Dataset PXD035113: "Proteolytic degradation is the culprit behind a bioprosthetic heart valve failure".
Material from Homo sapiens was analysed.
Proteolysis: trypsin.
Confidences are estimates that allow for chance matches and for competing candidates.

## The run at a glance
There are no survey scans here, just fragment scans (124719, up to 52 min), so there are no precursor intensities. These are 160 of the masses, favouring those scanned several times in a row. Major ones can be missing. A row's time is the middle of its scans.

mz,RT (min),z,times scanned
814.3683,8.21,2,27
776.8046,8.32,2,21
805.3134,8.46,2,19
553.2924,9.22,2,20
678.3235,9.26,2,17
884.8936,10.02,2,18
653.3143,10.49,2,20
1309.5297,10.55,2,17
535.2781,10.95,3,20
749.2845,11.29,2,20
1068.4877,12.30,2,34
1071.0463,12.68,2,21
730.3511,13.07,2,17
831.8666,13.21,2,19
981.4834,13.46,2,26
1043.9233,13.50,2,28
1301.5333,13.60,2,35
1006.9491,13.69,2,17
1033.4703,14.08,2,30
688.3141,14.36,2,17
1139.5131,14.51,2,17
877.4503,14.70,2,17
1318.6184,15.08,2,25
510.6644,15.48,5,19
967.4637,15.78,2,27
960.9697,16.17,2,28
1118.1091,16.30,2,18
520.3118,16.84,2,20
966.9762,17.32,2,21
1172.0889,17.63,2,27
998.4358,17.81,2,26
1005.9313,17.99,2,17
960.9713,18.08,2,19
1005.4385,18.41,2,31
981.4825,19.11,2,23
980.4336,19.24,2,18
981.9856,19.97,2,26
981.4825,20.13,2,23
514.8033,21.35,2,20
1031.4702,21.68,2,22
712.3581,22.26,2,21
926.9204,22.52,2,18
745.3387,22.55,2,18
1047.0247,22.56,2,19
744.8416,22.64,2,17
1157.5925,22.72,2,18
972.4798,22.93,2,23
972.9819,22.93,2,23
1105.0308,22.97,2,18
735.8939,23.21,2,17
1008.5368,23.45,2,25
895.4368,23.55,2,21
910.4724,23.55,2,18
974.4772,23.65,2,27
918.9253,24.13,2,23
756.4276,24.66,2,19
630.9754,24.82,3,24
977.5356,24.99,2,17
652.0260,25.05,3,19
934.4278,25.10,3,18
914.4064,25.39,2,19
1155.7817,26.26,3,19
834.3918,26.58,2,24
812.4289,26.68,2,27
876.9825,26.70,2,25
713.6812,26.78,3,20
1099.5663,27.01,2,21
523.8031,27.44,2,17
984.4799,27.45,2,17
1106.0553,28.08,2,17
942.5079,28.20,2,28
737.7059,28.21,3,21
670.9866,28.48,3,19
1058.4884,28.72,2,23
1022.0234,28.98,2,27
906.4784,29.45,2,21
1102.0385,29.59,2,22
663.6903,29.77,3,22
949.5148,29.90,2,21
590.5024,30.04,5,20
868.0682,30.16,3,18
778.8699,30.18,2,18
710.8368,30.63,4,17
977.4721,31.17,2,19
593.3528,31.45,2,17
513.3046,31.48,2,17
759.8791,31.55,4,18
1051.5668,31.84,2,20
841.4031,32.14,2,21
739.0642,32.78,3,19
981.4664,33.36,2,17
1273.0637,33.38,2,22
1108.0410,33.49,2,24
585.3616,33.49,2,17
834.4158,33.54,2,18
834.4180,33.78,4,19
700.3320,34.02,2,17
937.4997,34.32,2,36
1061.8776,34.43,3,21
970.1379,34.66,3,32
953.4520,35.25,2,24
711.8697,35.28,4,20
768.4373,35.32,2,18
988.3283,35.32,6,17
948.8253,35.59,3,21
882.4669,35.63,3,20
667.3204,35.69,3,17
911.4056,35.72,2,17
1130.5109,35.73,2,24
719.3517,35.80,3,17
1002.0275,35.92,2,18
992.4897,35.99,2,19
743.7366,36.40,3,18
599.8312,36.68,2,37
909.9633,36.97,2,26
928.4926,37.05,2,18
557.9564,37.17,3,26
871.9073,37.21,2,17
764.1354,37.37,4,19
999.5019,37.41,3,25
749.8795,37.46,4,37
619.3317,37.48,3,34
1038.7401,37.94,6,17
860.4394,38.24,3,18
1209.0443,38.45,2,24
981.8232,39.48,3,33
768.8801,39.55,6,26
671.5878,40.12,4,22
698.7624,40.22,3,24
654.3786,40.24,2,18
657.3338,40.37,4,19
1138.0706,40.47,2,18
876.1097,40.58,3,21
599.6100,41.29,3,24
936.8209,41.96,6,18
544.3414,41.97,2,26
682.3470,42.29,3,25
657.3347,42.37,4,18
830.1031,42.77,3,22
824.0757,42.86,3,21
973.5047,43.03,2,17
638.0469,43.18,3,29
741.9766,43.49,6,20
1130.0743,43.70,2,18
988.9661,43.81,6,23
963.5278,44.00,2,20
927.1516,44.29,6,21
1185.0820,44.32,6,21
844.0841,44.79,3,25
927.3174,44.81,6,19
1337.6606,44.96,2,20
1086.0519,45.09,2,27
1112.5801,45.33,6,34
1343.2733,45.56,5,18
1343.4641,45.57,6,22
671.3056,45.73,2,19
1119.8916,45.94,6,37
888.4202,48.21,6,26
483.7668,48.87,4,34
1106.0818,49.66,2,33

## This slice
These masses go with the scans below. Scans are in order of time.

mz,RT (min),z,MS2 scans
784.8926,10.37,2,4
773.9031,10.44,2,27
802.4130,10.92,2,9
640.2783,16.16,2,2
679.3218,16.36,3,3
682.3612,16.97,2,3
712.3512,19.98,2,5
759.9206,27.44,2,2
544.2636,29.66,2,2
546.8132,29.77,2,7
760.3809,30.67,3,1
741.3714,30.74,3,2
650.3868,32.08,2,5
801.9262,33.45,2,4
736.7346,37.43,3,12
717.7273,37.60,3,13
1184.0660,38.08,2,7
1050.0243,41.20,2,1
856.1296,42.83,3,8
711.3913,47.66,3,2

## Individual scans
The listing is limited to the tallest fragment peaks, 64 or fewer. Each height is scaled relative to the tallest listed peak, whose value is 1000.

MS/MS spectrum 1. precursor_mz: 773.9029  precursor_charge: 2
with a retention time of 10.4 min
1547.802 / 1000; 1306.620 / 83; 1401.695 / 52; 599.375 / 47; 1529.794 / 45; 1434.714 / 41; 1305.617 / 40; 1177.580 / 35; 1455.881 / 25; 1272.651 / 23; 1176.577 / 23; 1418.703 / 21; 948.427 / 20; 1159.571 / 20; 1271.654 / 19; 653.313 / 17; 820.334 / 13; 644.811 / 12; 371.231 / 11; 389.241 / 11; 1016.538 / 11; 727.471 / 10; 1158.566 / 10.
Assignments: 389.241 is y3 | 599.375 is y5 | 727.471 is y6 | 1016.538 is y8 | 1176.577 is y9 | 1305.617 is y10 | 653.313 is y10(2+) | 371.231 is b3 | 820.334 is b6 | 948.427 is b7 | 1158.566 is b9 | 1271.654 is b10 | 1272.651 is b10 iso1
Assignment: LKEC(+57.02)C(+57.02)EKPLLEK, 0.99

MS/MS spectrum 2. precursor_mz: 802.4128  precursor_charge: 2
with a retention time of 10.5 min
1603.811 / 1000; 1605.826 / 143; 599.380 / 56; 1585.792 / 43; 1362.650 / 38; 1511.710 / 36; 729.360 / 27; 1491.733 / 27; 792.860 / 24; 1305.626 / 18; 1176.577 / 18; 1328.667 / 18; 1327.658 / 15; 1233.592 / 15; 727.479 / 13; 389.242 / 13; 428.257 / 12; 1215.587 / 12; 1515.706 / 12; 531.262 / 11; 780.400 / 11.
Assignments: 389.242 is y3 | 599.380 is y5 | 727.479 is y6 | 1176.577 is y9 | 1305.626 is y10 | 428.257 is b3 | 1215.587 is b9 | 1328.667 is b10 | 729.360 is b11(2+)
Assignment: (+57.02)-LKEC(+57.02)C(+57.02)EKPLLEK, 0.25; else LK(+57.02)EC(+57.02)C(+57.02)EKPLLEK, 0.05; else something else, 0.70
Localization is not certain.

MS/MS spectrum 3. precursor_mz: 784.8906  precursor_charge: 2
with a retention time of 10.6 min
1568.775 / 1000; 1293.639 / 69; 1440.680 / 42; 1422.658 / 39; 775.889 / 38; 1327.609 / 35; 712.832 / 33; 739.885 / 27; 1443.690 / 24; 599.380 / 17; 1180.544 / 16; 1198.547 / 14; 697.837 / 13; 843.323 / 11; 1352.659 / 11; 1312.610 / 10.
Assignments: 599.380 is y5 | 1327.609 is y10 | 1180.544 is b9 | 1293.639 is b10 | 775.889 is precursor-H2O(2+)
Assignment: LKEC(+57.02)C(+57.02)EKPLLEK and a sodium ion in place of a proton (+21.982 Da), position not fixed by the fragments, 0.40; else something else, 0.60

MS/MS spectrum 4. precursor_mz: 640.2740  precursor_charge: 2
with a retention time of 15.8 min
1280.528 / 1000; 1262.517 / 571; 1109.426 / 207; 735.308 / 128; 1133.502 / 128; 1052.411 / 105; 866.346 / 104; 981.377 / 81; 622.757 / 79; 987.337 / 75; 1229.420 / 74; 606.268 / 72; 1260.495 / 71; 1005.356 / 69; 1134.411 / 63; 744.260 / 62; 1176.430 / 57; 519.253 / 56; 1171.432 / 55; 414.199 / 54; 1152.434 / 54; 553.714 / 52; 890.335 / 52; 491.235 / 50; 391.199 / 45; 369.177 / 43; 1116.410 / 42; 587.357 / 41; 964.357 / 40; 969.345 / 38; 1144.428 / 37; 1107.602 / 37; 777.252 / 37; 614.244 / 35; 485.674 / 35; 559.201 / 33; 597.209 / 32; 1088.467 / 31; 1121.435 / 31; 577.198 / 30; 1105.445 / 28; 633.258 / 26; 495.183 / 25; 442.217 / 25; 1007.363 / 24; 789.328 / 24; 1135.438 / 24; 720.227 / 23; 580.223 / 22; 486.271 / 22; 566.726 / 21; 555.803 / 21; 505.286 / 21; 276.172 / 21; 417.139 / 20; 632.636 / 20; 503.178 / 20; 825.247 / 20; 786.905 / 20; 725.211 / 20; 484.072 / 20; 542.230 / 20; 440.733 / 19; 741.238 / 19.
Assignments: no assignments
Assignment: no reliable match

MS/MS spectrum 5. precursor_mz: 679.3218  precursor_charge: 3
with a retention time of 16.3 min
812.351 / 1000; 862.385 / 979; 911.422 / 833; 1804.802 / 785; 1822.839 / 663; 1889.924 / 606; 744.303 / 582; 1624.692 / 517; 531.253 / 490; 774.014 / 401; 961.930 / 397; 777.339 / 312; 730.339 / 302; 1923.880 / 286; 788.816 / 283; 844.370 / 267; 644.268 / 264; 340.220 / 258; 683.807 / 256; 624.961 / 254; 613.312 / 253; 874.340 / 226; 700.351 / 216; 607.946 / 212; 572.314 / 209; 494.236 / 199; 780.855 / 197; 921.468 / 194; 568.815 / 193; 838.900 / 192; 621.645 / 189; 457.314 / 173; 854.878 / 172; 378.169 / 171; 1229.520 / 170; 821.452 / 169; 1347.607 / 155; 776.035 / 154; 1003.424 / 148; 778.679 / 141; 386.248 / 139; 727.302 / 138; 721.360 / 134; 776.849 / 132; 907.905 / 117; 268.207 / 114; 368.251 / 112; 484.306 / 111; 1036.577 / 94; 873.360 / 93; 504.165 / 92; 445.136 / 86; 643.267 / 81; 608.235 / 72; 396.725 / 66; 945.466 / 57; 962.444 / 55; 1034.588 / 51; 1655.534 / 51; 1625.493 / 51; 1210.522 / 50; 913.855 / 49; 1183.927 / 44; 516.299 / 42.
Assignments: 643.267 is y5 | 744.303 is y6 | 873.360 is y7 | 1229.520 is y10 | 683.807 is y11(2+) | 812.351 is y14(2+) | 911.422 is y16(2+) | 607.946 is y16(3+) | 961.930 is y17(2+) | 484.306 is b5 | 921.468 is b9 | 1889.924 is b17 | 945.466 is b17(2+) | 727.302 is y6-NH3 | 1804.802 is y16-NH3 | 494.236 is int(EHNI)
Assignment: ITVVAGEHNIEETEHTEQ, 0.99

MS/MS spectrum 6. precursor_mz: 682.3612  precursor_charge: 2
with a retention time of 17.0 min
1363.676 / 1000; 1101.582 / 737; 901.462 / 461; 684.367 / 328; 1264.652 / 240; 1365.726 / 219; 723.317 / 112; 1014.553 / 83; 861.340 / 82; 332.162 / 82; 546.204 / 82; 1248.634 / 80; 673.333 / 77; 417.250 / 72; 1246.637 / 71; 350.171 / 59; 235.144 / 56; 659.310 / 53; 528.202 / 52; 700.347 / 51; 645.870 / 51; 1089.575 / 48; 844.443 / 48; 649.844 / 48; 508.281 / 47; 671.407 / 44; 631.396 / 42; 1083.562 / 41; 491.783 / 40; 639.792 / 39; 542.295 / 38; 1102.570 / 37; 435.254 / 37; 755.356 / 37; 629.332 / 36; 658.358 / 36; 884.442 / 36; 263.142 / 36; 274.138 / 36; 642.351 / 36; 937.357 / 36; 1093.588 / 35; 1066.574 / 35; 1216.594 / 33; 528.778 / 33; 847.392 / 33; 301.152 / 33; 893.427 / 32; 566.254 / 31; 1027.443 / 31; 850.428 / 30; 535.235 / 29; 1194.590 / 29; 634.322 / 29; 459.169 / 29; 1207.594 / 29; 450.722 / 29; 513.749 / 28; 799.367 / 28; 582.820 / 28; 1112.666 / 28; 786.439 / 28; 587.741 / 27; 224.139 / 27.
Assignments: 671.407 is y6 | 786.439 is y7 | 901.462 is y8 | 1014.553 is y9 | 1101.582 is y10 | 1264.652 is y11 | 263.142 is b2 | 350.171 is b3 | 884.442 is y8-NH3 | 1083.562 is y10-H2O | 542.295 is y10-H2O(2+) | 1246.637 is y11-H2O | 332.162 is b3-H2O | 235.144 is a2
Assignment: VYSLN(+0.98)DDLKPAK, 0.95

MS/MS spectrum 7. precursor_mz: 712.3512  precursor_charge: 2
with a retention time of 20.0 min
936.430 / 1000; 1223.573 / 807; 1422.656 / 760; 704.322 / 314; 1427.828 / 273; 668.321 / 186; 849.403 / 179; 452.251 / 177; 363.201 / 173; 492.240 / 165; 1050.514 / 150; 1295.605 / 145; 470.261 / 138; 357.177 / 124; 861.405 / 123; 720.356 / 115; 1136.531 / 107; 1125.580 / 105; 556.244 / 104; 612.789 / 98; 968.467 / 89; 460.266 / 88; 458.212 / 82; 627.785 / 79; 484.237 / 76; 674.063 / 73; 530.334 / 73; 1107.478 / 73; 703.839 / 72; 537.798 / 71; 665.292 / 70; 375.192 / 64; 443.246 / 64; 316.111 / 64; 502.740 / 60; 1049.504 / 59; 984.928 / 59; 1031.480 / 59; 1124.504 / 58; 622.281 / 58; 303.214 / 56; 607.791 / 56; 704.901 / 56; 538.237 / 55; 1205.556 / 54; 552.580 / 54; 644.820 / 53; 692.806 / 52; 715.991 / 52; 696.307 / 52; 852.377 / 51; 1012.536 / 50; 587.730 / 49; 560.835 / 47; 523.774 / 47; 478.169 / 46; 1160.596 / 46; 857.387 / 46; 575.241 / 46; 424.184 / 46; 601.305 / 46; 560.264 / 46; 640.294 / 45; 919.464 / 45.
Assignments: 363.201 is y3 | 492.240 is y4 | 720.356 is y6 | 849.403 is y7 | 936.430 is y8 | 1049.504 is y9 | 1136.531 is y10 | 1223.573 is y11 | 375.192 is b4 | 1031.480 is y9-H2O | 560.264 is y10-NH3(2+) | 1205.556 is y11-H2O | 357.177 is b4-H2O | 470.261 is b5-H2O | 703.839 is precursor-NH3(2+)
Assignment: TVSSLSEDLESTR, 0.99

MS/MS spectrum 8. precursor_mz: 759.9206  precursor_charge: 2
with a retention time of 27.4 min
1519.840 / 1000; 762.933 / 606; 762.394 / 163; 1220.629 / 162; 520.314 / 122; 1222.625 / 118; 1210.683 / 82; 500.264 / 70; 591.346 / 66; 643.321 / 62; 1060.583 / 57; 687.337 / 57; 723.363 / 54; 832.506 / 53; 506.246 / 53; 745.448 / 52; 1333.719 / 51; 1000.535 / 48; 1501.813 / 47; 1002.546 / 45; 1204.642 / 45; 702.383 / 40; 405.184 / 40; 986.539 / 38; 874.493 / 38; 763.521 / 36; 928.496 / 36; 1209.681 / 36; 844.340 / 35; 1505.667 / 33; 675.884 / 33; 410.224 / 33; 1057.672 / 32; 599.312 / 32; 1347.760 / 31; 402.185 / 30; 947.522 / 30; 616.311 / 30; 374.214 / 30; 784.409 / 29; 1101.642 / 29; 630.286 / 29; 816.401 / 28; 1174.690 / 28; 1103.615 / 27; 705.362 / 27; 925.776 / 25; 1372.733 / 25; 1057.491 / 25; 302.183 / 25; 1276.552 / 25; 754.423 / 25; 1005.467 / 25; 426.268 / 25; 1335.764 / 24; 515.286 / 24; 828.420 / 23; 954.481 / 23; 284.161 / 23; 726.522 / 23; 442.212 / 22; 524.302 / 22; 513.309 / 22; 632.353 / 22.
Assignments: 520.314 is y4 | 591.346 is y5 | 832.506 is y7 | 947.522 is y8 | 1060.583 is y9 | 1220.629 is y10 | 1333.719 is y11 | 687.337 is b5 | 928.496 is b7 | 500.264 is b8(2+) | 1209.681 is b10 | 1372.733 is b11 | 702.383 is y6-NH3 | 442.212 is b3-NH3
Assignment: K(+57.02)IC(+57.02)LDLQAPLYK, 0.50; else (+57.02)-KIC(+57.02)LDLQAPLYK, 0.40
Localization is not certain.

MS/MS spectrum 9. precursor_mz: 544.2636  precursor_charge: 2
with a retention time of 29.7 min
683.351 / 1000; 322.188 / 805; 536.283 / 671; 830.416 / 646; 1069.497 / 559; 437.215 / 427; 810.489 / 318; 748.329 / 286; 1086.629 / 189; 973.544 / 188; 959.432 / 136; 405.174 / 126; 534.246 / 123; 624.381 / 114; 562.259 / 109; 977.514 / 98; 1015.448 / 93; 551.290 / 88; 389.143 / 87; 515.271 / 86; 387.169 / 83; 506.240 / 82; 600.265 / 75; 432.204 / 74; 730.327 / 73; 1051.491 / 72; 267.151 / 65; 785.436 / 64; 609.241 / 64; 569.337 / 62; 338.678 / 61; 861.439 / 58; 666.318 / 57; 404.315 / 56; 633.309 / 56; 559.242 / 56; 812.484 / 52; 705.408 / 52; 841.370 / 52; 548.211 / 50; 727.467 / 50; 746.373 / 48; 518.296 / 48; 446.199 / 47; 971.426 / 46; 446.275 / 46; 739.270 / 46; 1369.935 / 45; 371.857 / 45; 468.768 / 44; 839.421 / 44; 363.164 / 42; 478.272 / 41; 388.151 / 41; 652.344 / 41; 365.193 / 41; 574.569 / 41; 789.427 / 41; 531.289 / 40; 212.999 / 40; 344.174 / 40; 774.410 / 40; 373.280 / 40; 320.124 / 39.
Assignments: 322.188 is y2 | 437.215 is y3 | 536.283 is y4 | 683.351 is y5 | 830.416 is y6 | 405.174 is b3 | 666.318 is y5-NH3 | 387.169 is b3-H2O | 388.151 is b3-NH3 | 633.309 is b5-H2O | 748.329 is b6-H2O
Assignment: QEFFVDFR, 0.99

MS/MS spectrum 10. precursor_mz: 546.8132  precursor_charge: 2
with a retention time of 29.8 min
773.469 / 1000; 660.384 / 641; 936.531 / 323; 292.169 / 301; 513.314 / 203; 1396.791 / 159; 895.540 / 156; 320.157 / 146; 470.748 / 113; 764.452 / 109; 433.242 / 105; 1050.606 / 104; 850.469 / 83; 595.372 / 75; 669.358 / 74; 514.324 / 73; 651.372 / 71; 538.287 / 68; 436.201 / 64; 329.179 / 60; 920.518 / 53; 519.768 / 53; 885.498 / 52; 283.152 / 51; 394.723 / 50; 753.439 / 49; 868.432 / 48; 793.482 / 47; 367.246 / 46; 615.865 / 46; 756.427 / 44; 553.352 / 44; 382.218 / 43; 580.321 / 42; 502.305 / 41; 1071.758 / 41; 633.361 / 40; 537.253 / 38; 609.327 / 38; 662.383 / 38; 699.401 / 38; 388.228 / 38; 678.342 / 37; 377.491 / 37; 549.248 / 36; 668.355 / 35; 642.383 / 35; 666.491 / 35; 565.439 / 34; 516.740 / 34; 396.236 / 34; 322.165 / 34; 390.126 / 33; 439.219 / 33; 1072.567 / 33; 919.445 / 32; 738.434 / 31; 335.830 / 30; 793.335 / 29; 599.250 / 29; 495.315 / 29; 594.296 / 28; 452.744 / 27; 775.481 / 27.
Assignments: 513.314 is y4 | 660.384 is y5 | 773.469 is y6 | 936.531 is y7 | 320.157 is b2 | 433.242 is b3 | 580.321 is b4 | 382.218 is y3-H2O | 292.169 is a2 | 502.305 is int(LFLQ)
Assignment: (+57.02)-VYLFLQPR, 0.85; else something else, 0.15

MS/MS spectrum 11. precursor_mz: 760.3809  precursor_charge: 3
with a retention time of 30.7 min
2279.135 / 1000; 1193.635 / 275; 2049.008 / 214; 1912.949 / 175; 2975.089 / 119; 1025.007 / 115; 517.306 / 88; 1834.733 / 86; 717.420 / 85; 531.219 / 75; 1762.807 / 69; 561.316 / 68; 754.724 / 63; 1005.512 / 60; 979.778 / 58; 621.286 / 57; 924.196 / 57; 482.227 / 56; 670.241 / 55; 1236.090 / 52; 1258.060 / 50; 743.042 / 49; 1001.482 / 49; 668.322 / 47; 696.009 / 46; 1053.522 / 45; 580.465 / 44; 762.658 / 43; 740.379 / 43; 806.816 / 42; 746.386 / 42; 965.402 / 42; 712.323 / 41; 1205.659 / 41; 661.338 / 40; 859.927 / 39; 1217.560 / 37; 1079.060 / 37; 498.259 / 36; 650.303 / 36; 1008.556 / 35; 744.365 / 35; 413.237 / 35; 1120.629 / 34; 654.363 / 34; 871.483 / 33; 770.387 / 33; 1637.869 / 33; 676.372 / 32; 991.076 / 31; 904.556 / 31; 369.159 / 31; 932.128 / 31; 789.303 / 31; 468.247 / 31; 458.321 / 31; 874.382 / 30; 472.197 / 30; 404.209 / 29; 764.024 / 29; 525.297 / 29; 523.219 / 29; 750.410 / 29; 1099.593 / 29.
Assignments: 404.209 is y3 | 517.306 is y4 | 717.420 is y6 | 525.297 is y8(2+) | 1120.629 is y9 | 2049.008 is y16 | 1025.007 is y16(2+) | 531.219 is b4 | 789.303 is b6 | 1762.807 is b14
Assignment: TEHYEEQIEAFK(+57.02)SIIQEK, 0.40; else something else, 0.60

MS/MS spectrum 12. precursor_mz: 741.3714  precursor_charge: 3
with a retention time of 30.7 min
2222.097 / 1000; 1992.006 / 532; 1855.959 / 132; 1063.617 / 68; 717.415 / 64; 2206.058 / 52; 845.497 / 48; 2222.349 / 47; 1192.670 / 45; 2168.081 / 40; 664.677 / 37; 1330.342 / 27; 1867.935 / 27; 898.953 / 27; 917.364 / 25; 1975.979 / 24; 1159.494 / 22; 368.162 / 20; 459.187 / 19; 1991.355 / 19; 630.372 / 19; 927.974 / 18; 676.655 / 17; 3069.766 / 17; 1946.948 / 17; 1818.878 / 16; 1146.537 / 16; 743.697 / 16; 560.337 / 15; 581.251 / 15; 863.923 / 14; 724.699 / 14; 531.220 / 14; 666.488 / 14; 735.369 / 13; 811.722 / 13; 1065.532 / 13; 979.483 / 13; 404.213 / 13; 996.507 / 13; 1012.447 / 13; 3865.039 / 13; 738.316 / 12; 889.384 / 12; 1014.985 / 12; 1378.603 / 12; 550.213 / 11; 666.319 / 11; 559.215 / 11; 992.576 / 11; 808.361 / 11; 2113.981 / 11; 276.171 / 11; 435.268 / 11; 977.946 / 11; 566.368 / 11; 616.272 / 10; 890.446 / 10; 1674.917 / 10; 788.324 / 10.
Assignments: 404.213 is y3 | 630.372 is y5 | 717.415 is y6 | 845.497 is y7 | 992.576 is y8 | 1063.617 is y9 | 1192.670 is y10 | 927.974 is y15(2+) | 1992.006 is y16 | 996.507 is y16(2+) | 664.677 is y16(3+) | 368.162 is b3 | 531.220 is b4 | 917.364 is b7 | 459.187 is b7(2+) | 1159.494 is b9 | 1818.878 is b15 | 1946.948 is b16 | 1012.447 is b8-H2O | 735.369 is precursor-H2O(3+) | 2222.097 is precursor | 550.213 is int(YEEQ) | 559.215 is int(EHYE)
Assignment: TEHYEEQIEAFKSIIQEK, 0.99

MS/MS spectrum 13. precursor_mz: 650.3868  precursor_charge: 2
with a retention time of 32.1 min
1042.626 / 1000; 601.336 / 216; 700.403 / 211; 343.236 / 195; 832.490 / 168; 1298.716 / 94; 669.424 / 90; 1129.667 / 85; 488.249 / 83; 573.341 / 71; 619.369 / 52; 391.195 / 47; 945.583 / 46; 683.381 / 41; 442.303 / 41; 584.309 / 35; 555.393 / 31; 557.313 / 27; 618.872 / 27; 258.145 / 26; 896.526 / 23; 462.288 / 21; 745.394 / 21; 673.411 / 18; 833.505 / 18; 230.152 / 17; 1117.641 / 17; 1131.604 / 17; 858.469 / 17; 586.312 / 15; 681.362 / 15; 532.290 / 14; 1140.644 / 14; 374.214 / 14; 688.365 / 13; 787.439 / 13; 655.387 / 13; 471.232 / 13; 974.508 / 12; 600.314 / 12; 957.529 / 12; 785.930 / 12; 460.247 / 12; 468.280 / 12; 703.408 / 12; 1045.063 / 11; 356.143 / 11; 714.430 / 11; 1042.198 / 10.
Assignments: 343.236 is y3 | 442.303 is y4 | 555.393 is y5 | 669.424 is y6 | 832.490 is y7 | 945.583 is y8 | 1042.626 is y9 | 1129.667 is y10 | 258.145 is b2 | 468.280 is b4 | 745.394 is b6 | 858.469 is b7 | 957.529 is b8 | 230.152 is a2 | 391.195 is int(IYN) | 488.249 is int(PIYN) | 601.336 is int(PIYNL) | 700.403 is int(PIYNLV)
Assignment: (+57.02)-LSPIYNLVPVK, 0.85; else something else, 0.15

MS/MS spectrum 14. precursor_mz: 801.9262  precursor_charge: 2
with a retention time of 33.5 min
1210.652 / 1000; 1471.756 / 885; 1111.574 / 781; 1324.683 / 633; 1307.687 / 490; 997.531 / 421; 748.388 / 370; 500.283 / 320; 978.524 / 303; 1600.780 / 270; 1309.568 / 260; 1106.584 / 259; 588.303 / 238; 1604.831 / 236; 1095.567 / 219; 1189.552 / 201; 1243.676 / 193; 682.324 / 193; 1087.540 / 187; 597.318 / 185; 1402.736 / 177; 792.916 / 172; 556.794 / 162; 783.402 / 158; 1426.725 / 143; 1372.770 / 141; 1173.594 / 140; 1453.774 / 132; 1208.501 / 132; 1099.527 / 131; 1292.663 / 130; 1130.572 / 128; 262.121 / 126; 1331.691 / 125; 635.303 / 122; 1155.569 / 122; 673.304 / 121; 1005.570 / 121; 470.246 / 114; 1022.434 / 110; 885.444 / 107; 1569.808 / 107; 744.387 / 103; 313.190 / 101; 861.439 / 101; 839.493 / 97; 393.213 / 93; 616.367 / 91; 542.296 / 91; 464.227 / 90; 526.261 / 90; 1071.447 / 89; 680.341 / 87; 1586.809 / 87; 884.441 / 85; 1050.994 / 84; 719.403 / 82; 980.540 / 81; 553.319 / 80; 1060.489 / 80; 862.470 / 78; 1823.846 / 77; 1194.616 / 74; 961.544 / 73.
Assignments: 393.213 is y3 | 719.403 is y6 | 1372.770 is y12 | 500.283 is b4 | 783.402 is b7 | 884.441 is b8 | 997.531 is b9 | 1111.574 is b10 | 1210.652 is b11 | 1324.683 is b12 | 1471.756 is b13 | 597.318 is b11-NH3(2+) | 792.916 is precursor-H2O(2+)
Assignment: TELRPGETLNVNFL, 0.99

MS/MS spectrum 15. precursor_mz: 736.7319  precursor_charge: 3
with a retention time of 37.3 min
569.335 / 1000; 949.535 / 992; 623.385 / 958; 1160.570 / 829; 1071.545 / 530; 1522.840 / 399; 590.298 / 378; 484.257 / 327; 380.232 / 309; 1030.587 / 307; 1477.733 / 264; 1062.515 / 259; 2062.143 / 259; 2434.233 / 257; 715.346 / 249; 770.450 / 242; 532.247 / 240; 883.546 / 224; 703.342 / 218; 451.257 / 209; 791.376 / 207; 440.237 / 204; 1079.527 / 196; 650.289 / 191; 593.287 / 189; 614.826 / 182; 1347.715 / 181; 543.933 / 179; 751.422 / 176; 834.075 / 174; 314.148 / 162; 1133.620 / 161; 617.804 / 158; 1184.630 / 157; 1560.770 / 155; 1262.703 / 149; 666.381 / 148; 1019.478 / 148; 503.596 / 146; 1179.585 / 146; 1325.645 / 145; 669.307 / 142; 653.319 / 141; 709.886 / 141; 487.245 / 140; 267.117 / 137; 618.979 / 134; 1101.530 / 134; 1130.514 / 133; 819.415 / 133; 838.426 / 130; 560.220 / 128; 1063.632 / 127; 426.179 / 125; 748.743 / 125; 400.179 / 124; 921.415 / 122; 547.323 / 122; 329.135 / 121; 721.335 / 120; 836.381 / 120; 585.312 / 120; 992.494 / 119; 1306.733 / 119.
Assignments: 623.385 is y5 | 770.450 is y6 | 883.546 is y7 | 426.179 is b4 | 838.426 is b8 | 992.494 is b10 | 1079.527 is b11 | 1325.645 is b13 | 650.289 is b6-H2O | 1160.570 is b12-H2O | 380.232 is int(PPK(+57.02))
Assignment: C(+57.02)PAPELLGGPSVFLFPPK(+57.02)PK, 0.35; else something else, 0.65

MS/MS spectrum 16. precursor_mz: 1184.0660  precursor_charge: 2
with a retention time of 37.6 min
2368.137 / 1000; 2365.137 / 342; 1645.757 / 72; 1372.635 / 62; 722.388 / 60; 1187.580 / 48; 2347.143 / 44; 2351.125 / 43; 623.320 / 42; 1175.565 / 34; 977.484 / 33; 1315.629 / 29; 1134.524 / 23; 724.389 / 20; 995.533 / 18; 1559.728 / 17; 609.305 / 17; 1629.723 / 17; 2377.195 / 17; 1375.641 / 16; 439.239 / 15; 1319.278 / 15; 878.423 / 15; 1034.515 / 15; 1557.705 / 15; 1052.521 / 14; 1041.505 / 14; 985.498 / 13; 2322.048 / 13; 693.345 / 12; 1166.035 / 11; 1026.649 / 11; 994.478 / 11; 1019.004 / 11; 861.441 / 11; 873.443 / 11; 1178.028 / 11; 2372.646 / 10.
Assignments: 873.443 is y7 | 1372.635 is y12 | 1645.757 is y14 | 623.320 is b6 | 722.388 is b7 | 1052.521 is b10 | 977.484 is b9-H2O | 1034.515 is b10-H2O
Assignment: FYAAGLVSWGPQC(+57.02)GTYGLYTR, 0.90

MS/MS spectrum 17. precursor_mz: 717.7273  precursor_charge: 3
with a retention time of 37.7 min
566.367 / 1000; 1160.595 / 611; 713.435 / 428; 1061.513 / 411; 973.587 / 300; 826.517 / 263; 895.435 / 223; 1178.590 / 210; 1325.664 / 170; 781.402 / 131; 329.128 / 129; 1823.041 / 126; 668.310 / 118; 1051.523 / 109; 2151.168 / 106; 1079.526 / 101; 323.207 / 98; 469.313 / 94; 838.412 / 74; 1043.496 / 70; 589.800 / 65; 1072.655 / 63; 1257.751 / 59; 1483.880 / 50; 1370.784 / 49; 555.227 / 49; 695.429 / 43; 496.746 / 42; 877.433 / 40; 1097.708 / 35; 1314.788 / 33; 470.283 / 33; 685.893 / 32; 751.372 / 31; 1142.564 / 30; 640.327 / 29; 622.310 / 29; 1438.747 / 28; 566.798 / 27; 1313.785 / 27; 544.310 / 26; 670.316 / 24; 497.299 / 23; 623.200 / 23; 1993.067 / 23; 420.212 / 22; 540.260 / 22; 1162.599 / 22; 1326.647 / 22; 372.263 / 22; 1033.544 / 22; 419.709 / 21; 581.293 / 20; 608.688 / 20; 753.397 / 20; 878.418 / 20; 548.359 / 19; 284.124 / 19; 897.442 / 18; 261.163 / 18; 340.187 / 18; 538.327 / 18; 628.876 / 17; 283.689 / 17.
Assignments: 372.263 is y3 | 469.313 is y4 | 566.367 is y5 | 283.689 is y5(2+) | 713.435 is y6 | 826.517 is y7 | 973.587 is y8 | 1072.655 is y9 | 628.876 is y11(2+) | 1313.785 is y12 | 1370.784 is y13 | 685.893 is y13(2+) | 1483.880 is y14 | 1823.041 is y17 | 329.128 is b3 | 555.227 is b5 | 668.310 is b6 | 781.402 is b7 | 838.412 is b8 | 895.435 is b9 | 1079.526 is b11 | 1178.590 is b12 | 1325.664 is b13 | 1438.747 is b14 | 877.433 is b9-H2O | 1061.513 is b11-H2O | 1160.595 is b12-H2O | 753.397 is a7 | 1051.523 is a11 | 2151.168 is precursor | 323.207 is int(PPK) | 340.187 is int(PEL) | 544.310 is int(PSVFL) | 1314.788 is y12 iso1
Assignment: C(+57.02)PAPELLGGPSVFLFPPKPK, 0.90; else PC(+57.02)APELLGGPSVFLFPPKPK, 0.10
These differ by one swap of neighbours.

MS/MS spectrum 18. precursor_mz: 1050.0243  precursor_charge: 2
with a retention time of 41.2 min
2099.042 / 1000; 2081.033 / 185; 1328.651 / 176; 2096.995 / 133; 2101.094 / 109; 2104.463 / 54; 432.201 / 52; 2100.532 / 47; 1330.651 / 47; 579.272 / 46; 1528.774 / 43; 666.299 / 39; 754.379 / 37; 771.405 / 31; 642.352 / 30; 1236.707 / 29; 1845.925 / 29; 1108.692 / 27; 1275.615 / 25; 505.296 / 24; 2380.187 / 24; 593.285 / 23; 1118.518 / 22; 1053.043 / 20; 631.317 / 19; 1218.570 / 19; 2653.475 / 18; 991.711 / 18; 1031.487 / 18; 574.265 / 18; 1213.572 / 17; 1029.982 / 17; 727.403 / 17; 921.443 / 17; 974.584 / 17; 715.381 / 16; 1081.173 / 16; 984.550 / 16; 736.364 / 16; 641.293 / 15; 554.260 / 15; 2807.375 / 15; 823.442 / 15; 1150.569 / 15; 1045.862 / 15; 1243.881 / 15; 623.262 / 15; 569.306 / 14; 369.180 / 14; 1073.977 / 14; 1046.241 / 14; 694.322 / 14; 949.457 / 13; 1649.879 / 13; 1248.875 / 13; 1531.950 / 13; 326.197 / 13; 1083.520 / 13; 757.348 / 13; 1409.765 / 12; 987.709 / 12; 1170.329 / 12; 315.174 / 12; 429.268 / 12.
Assignments: 432.201 is y3 | 579.272 is y4 | 666.299 is y5 | 1118.518 is y9 | 1328.651 is y11 | 1528.774 is y13 | 771.405 is b8 | 1213.572 is y10-H2O | 369.180 is b4-NH3 | 554.260 is b6-NH3 | 641.293 is b7-NH3 | 754.379 is b8-NH3 | 2099.042 is precursor
Assignment: QGLSGQSLPLGFTFSFPC(+57.02)R, 0.90

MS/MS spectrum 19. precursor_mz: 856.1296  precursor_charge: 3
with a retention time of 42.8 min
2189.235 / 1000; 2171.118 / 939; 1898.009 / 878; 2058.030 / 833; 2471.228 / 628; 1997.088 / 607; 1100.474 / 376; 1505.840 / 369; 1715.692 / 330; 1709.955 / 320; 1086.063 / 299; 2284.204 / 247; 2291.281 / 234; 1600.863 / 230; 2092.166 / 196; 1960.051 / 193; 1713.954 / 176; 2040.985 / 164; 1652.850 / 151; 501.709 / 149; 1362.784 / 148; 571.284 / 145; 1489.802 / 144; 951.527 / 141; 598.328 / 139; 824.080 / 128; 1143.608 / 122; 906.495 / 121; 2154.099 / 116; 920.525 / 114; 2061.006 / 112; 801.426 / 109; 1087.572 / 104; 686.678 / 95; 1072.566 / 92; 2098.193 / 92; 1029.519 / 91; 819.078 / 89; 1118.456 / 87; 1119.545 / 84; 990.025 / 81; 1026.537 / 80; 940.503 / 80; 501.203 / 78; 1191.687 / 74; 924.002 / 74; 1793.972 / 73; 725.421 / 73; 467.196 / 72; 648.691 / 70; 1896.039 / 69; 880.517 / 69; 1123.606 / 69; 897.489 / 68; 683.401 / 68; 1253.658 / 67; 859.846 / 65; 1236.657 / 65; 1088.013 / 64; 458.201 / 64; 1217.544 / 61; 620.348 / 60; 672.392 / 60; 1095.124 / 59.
Assignments: 880.517 is y9 | 951.527 is y10 | 1896.039 is y18 | 2092.166 is y20 | 2189.235 is y21 | 1095.124 is y21(2+)
Assignment: EFTPPVQAAYQK(+57.02)VVAGVANALAHK, 0.25; else something else, 0.75

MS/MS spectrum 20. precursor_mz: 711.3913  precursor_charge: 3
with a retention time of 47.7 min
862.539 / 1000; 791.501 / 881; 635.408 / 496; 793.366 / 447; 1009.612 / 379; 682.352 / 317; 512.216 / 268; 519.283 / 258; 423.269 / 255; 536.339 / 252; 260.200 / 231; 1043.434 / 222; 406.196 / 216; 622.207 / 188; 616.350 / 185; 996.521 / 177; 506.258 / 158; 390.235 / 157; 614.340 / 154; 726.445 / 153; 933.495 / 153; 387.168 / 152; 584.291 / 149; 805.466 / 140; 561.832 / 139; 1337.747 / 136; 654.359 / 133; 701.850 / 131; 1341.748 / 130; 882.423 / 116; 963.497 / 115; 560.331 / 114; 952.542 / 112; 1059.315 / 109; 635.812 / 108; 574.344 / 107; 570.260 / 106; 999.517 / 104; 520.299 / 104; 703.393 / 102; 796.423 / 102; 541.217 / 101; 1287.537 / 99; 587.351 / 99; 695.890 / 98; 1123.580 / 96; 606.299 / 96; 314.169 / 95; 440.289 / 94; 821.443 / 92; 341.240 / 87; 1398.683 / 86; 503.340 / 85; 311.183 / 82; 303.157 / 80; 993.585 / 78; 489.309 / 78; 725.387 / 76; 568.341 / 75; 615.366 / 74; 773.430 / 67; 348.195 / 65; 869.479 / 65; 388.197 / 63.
Assignments: 260.200 is y2 | 536.339 is y4 | 635.408 is y5 | 791.501 is y7 | 862.539 is y8 | 1009.612 is y9 | 1337.747 is y12 | 406.196 is b3 | 519.283 is b4 | 682.352 is b5 | 1123.580 is b9 | 1398.683 is b12 | 314.169 is int(LAE) | 489.309 is int(VLYL)
Assignment: YELLYLAEQFAGVVLYLK, 0.99

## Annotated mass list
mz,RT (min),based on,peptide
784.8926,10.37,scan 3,LKEC(+57.02)C(+57.02)EKPLLEK with a sodium ion in place of a proton (+21.982 Da); the site is not settled (only a guess)
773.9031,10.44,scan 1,LKEC(+57.02)C(+57.02)EKPLLEK
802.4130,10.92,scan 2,(+57.02)-LKEC(+57.02)C(+57.02)EKPLLEK (only a guess)
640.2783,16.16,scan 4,unknown
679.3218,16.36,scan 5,ITVVAGEHNIEETEHTEQ
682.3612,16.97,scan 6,VYSLN(+0.98)DDLKPAK
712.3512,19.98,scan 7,TVSSLSEDLESTR
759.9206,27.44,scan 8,K(+57.02)IC(+57.02)LDLQAPLYK (site uncertain)
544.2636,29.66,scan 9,QEFFVDFR
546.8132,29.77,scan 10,(+57.02)-VYLFLQPR
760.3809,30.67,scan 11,TEHYEEQIEAFK(+57.02)SIIQEK (only a guess)
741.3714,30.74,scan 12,TEHYEEQIEAFKSIIQEK
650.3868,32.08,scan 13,(+57.02)-LSPIYNLVPVK
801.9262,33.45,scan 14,TELRPGETLNVNFL
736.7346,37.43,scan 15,C(+57.02)PAPELLGGPSVFLFPPK(+57.02)PK (only a guess)
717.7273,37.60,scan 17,C(+57.02)PAPELLGGPSVFLFPPKPK
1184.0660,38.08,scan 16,FYAAGLVSWGPQC(+57.02)GTYGLYTR
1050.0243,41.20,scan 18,QGLSGQSLPLGFTFSFPC(+57.02)R
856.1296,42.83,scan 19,EFTPPVQAAYQK(+57.02)VVAGVANALAHK (only a guess)
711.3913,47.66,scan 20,YELLYLAEQFAGVVLYLK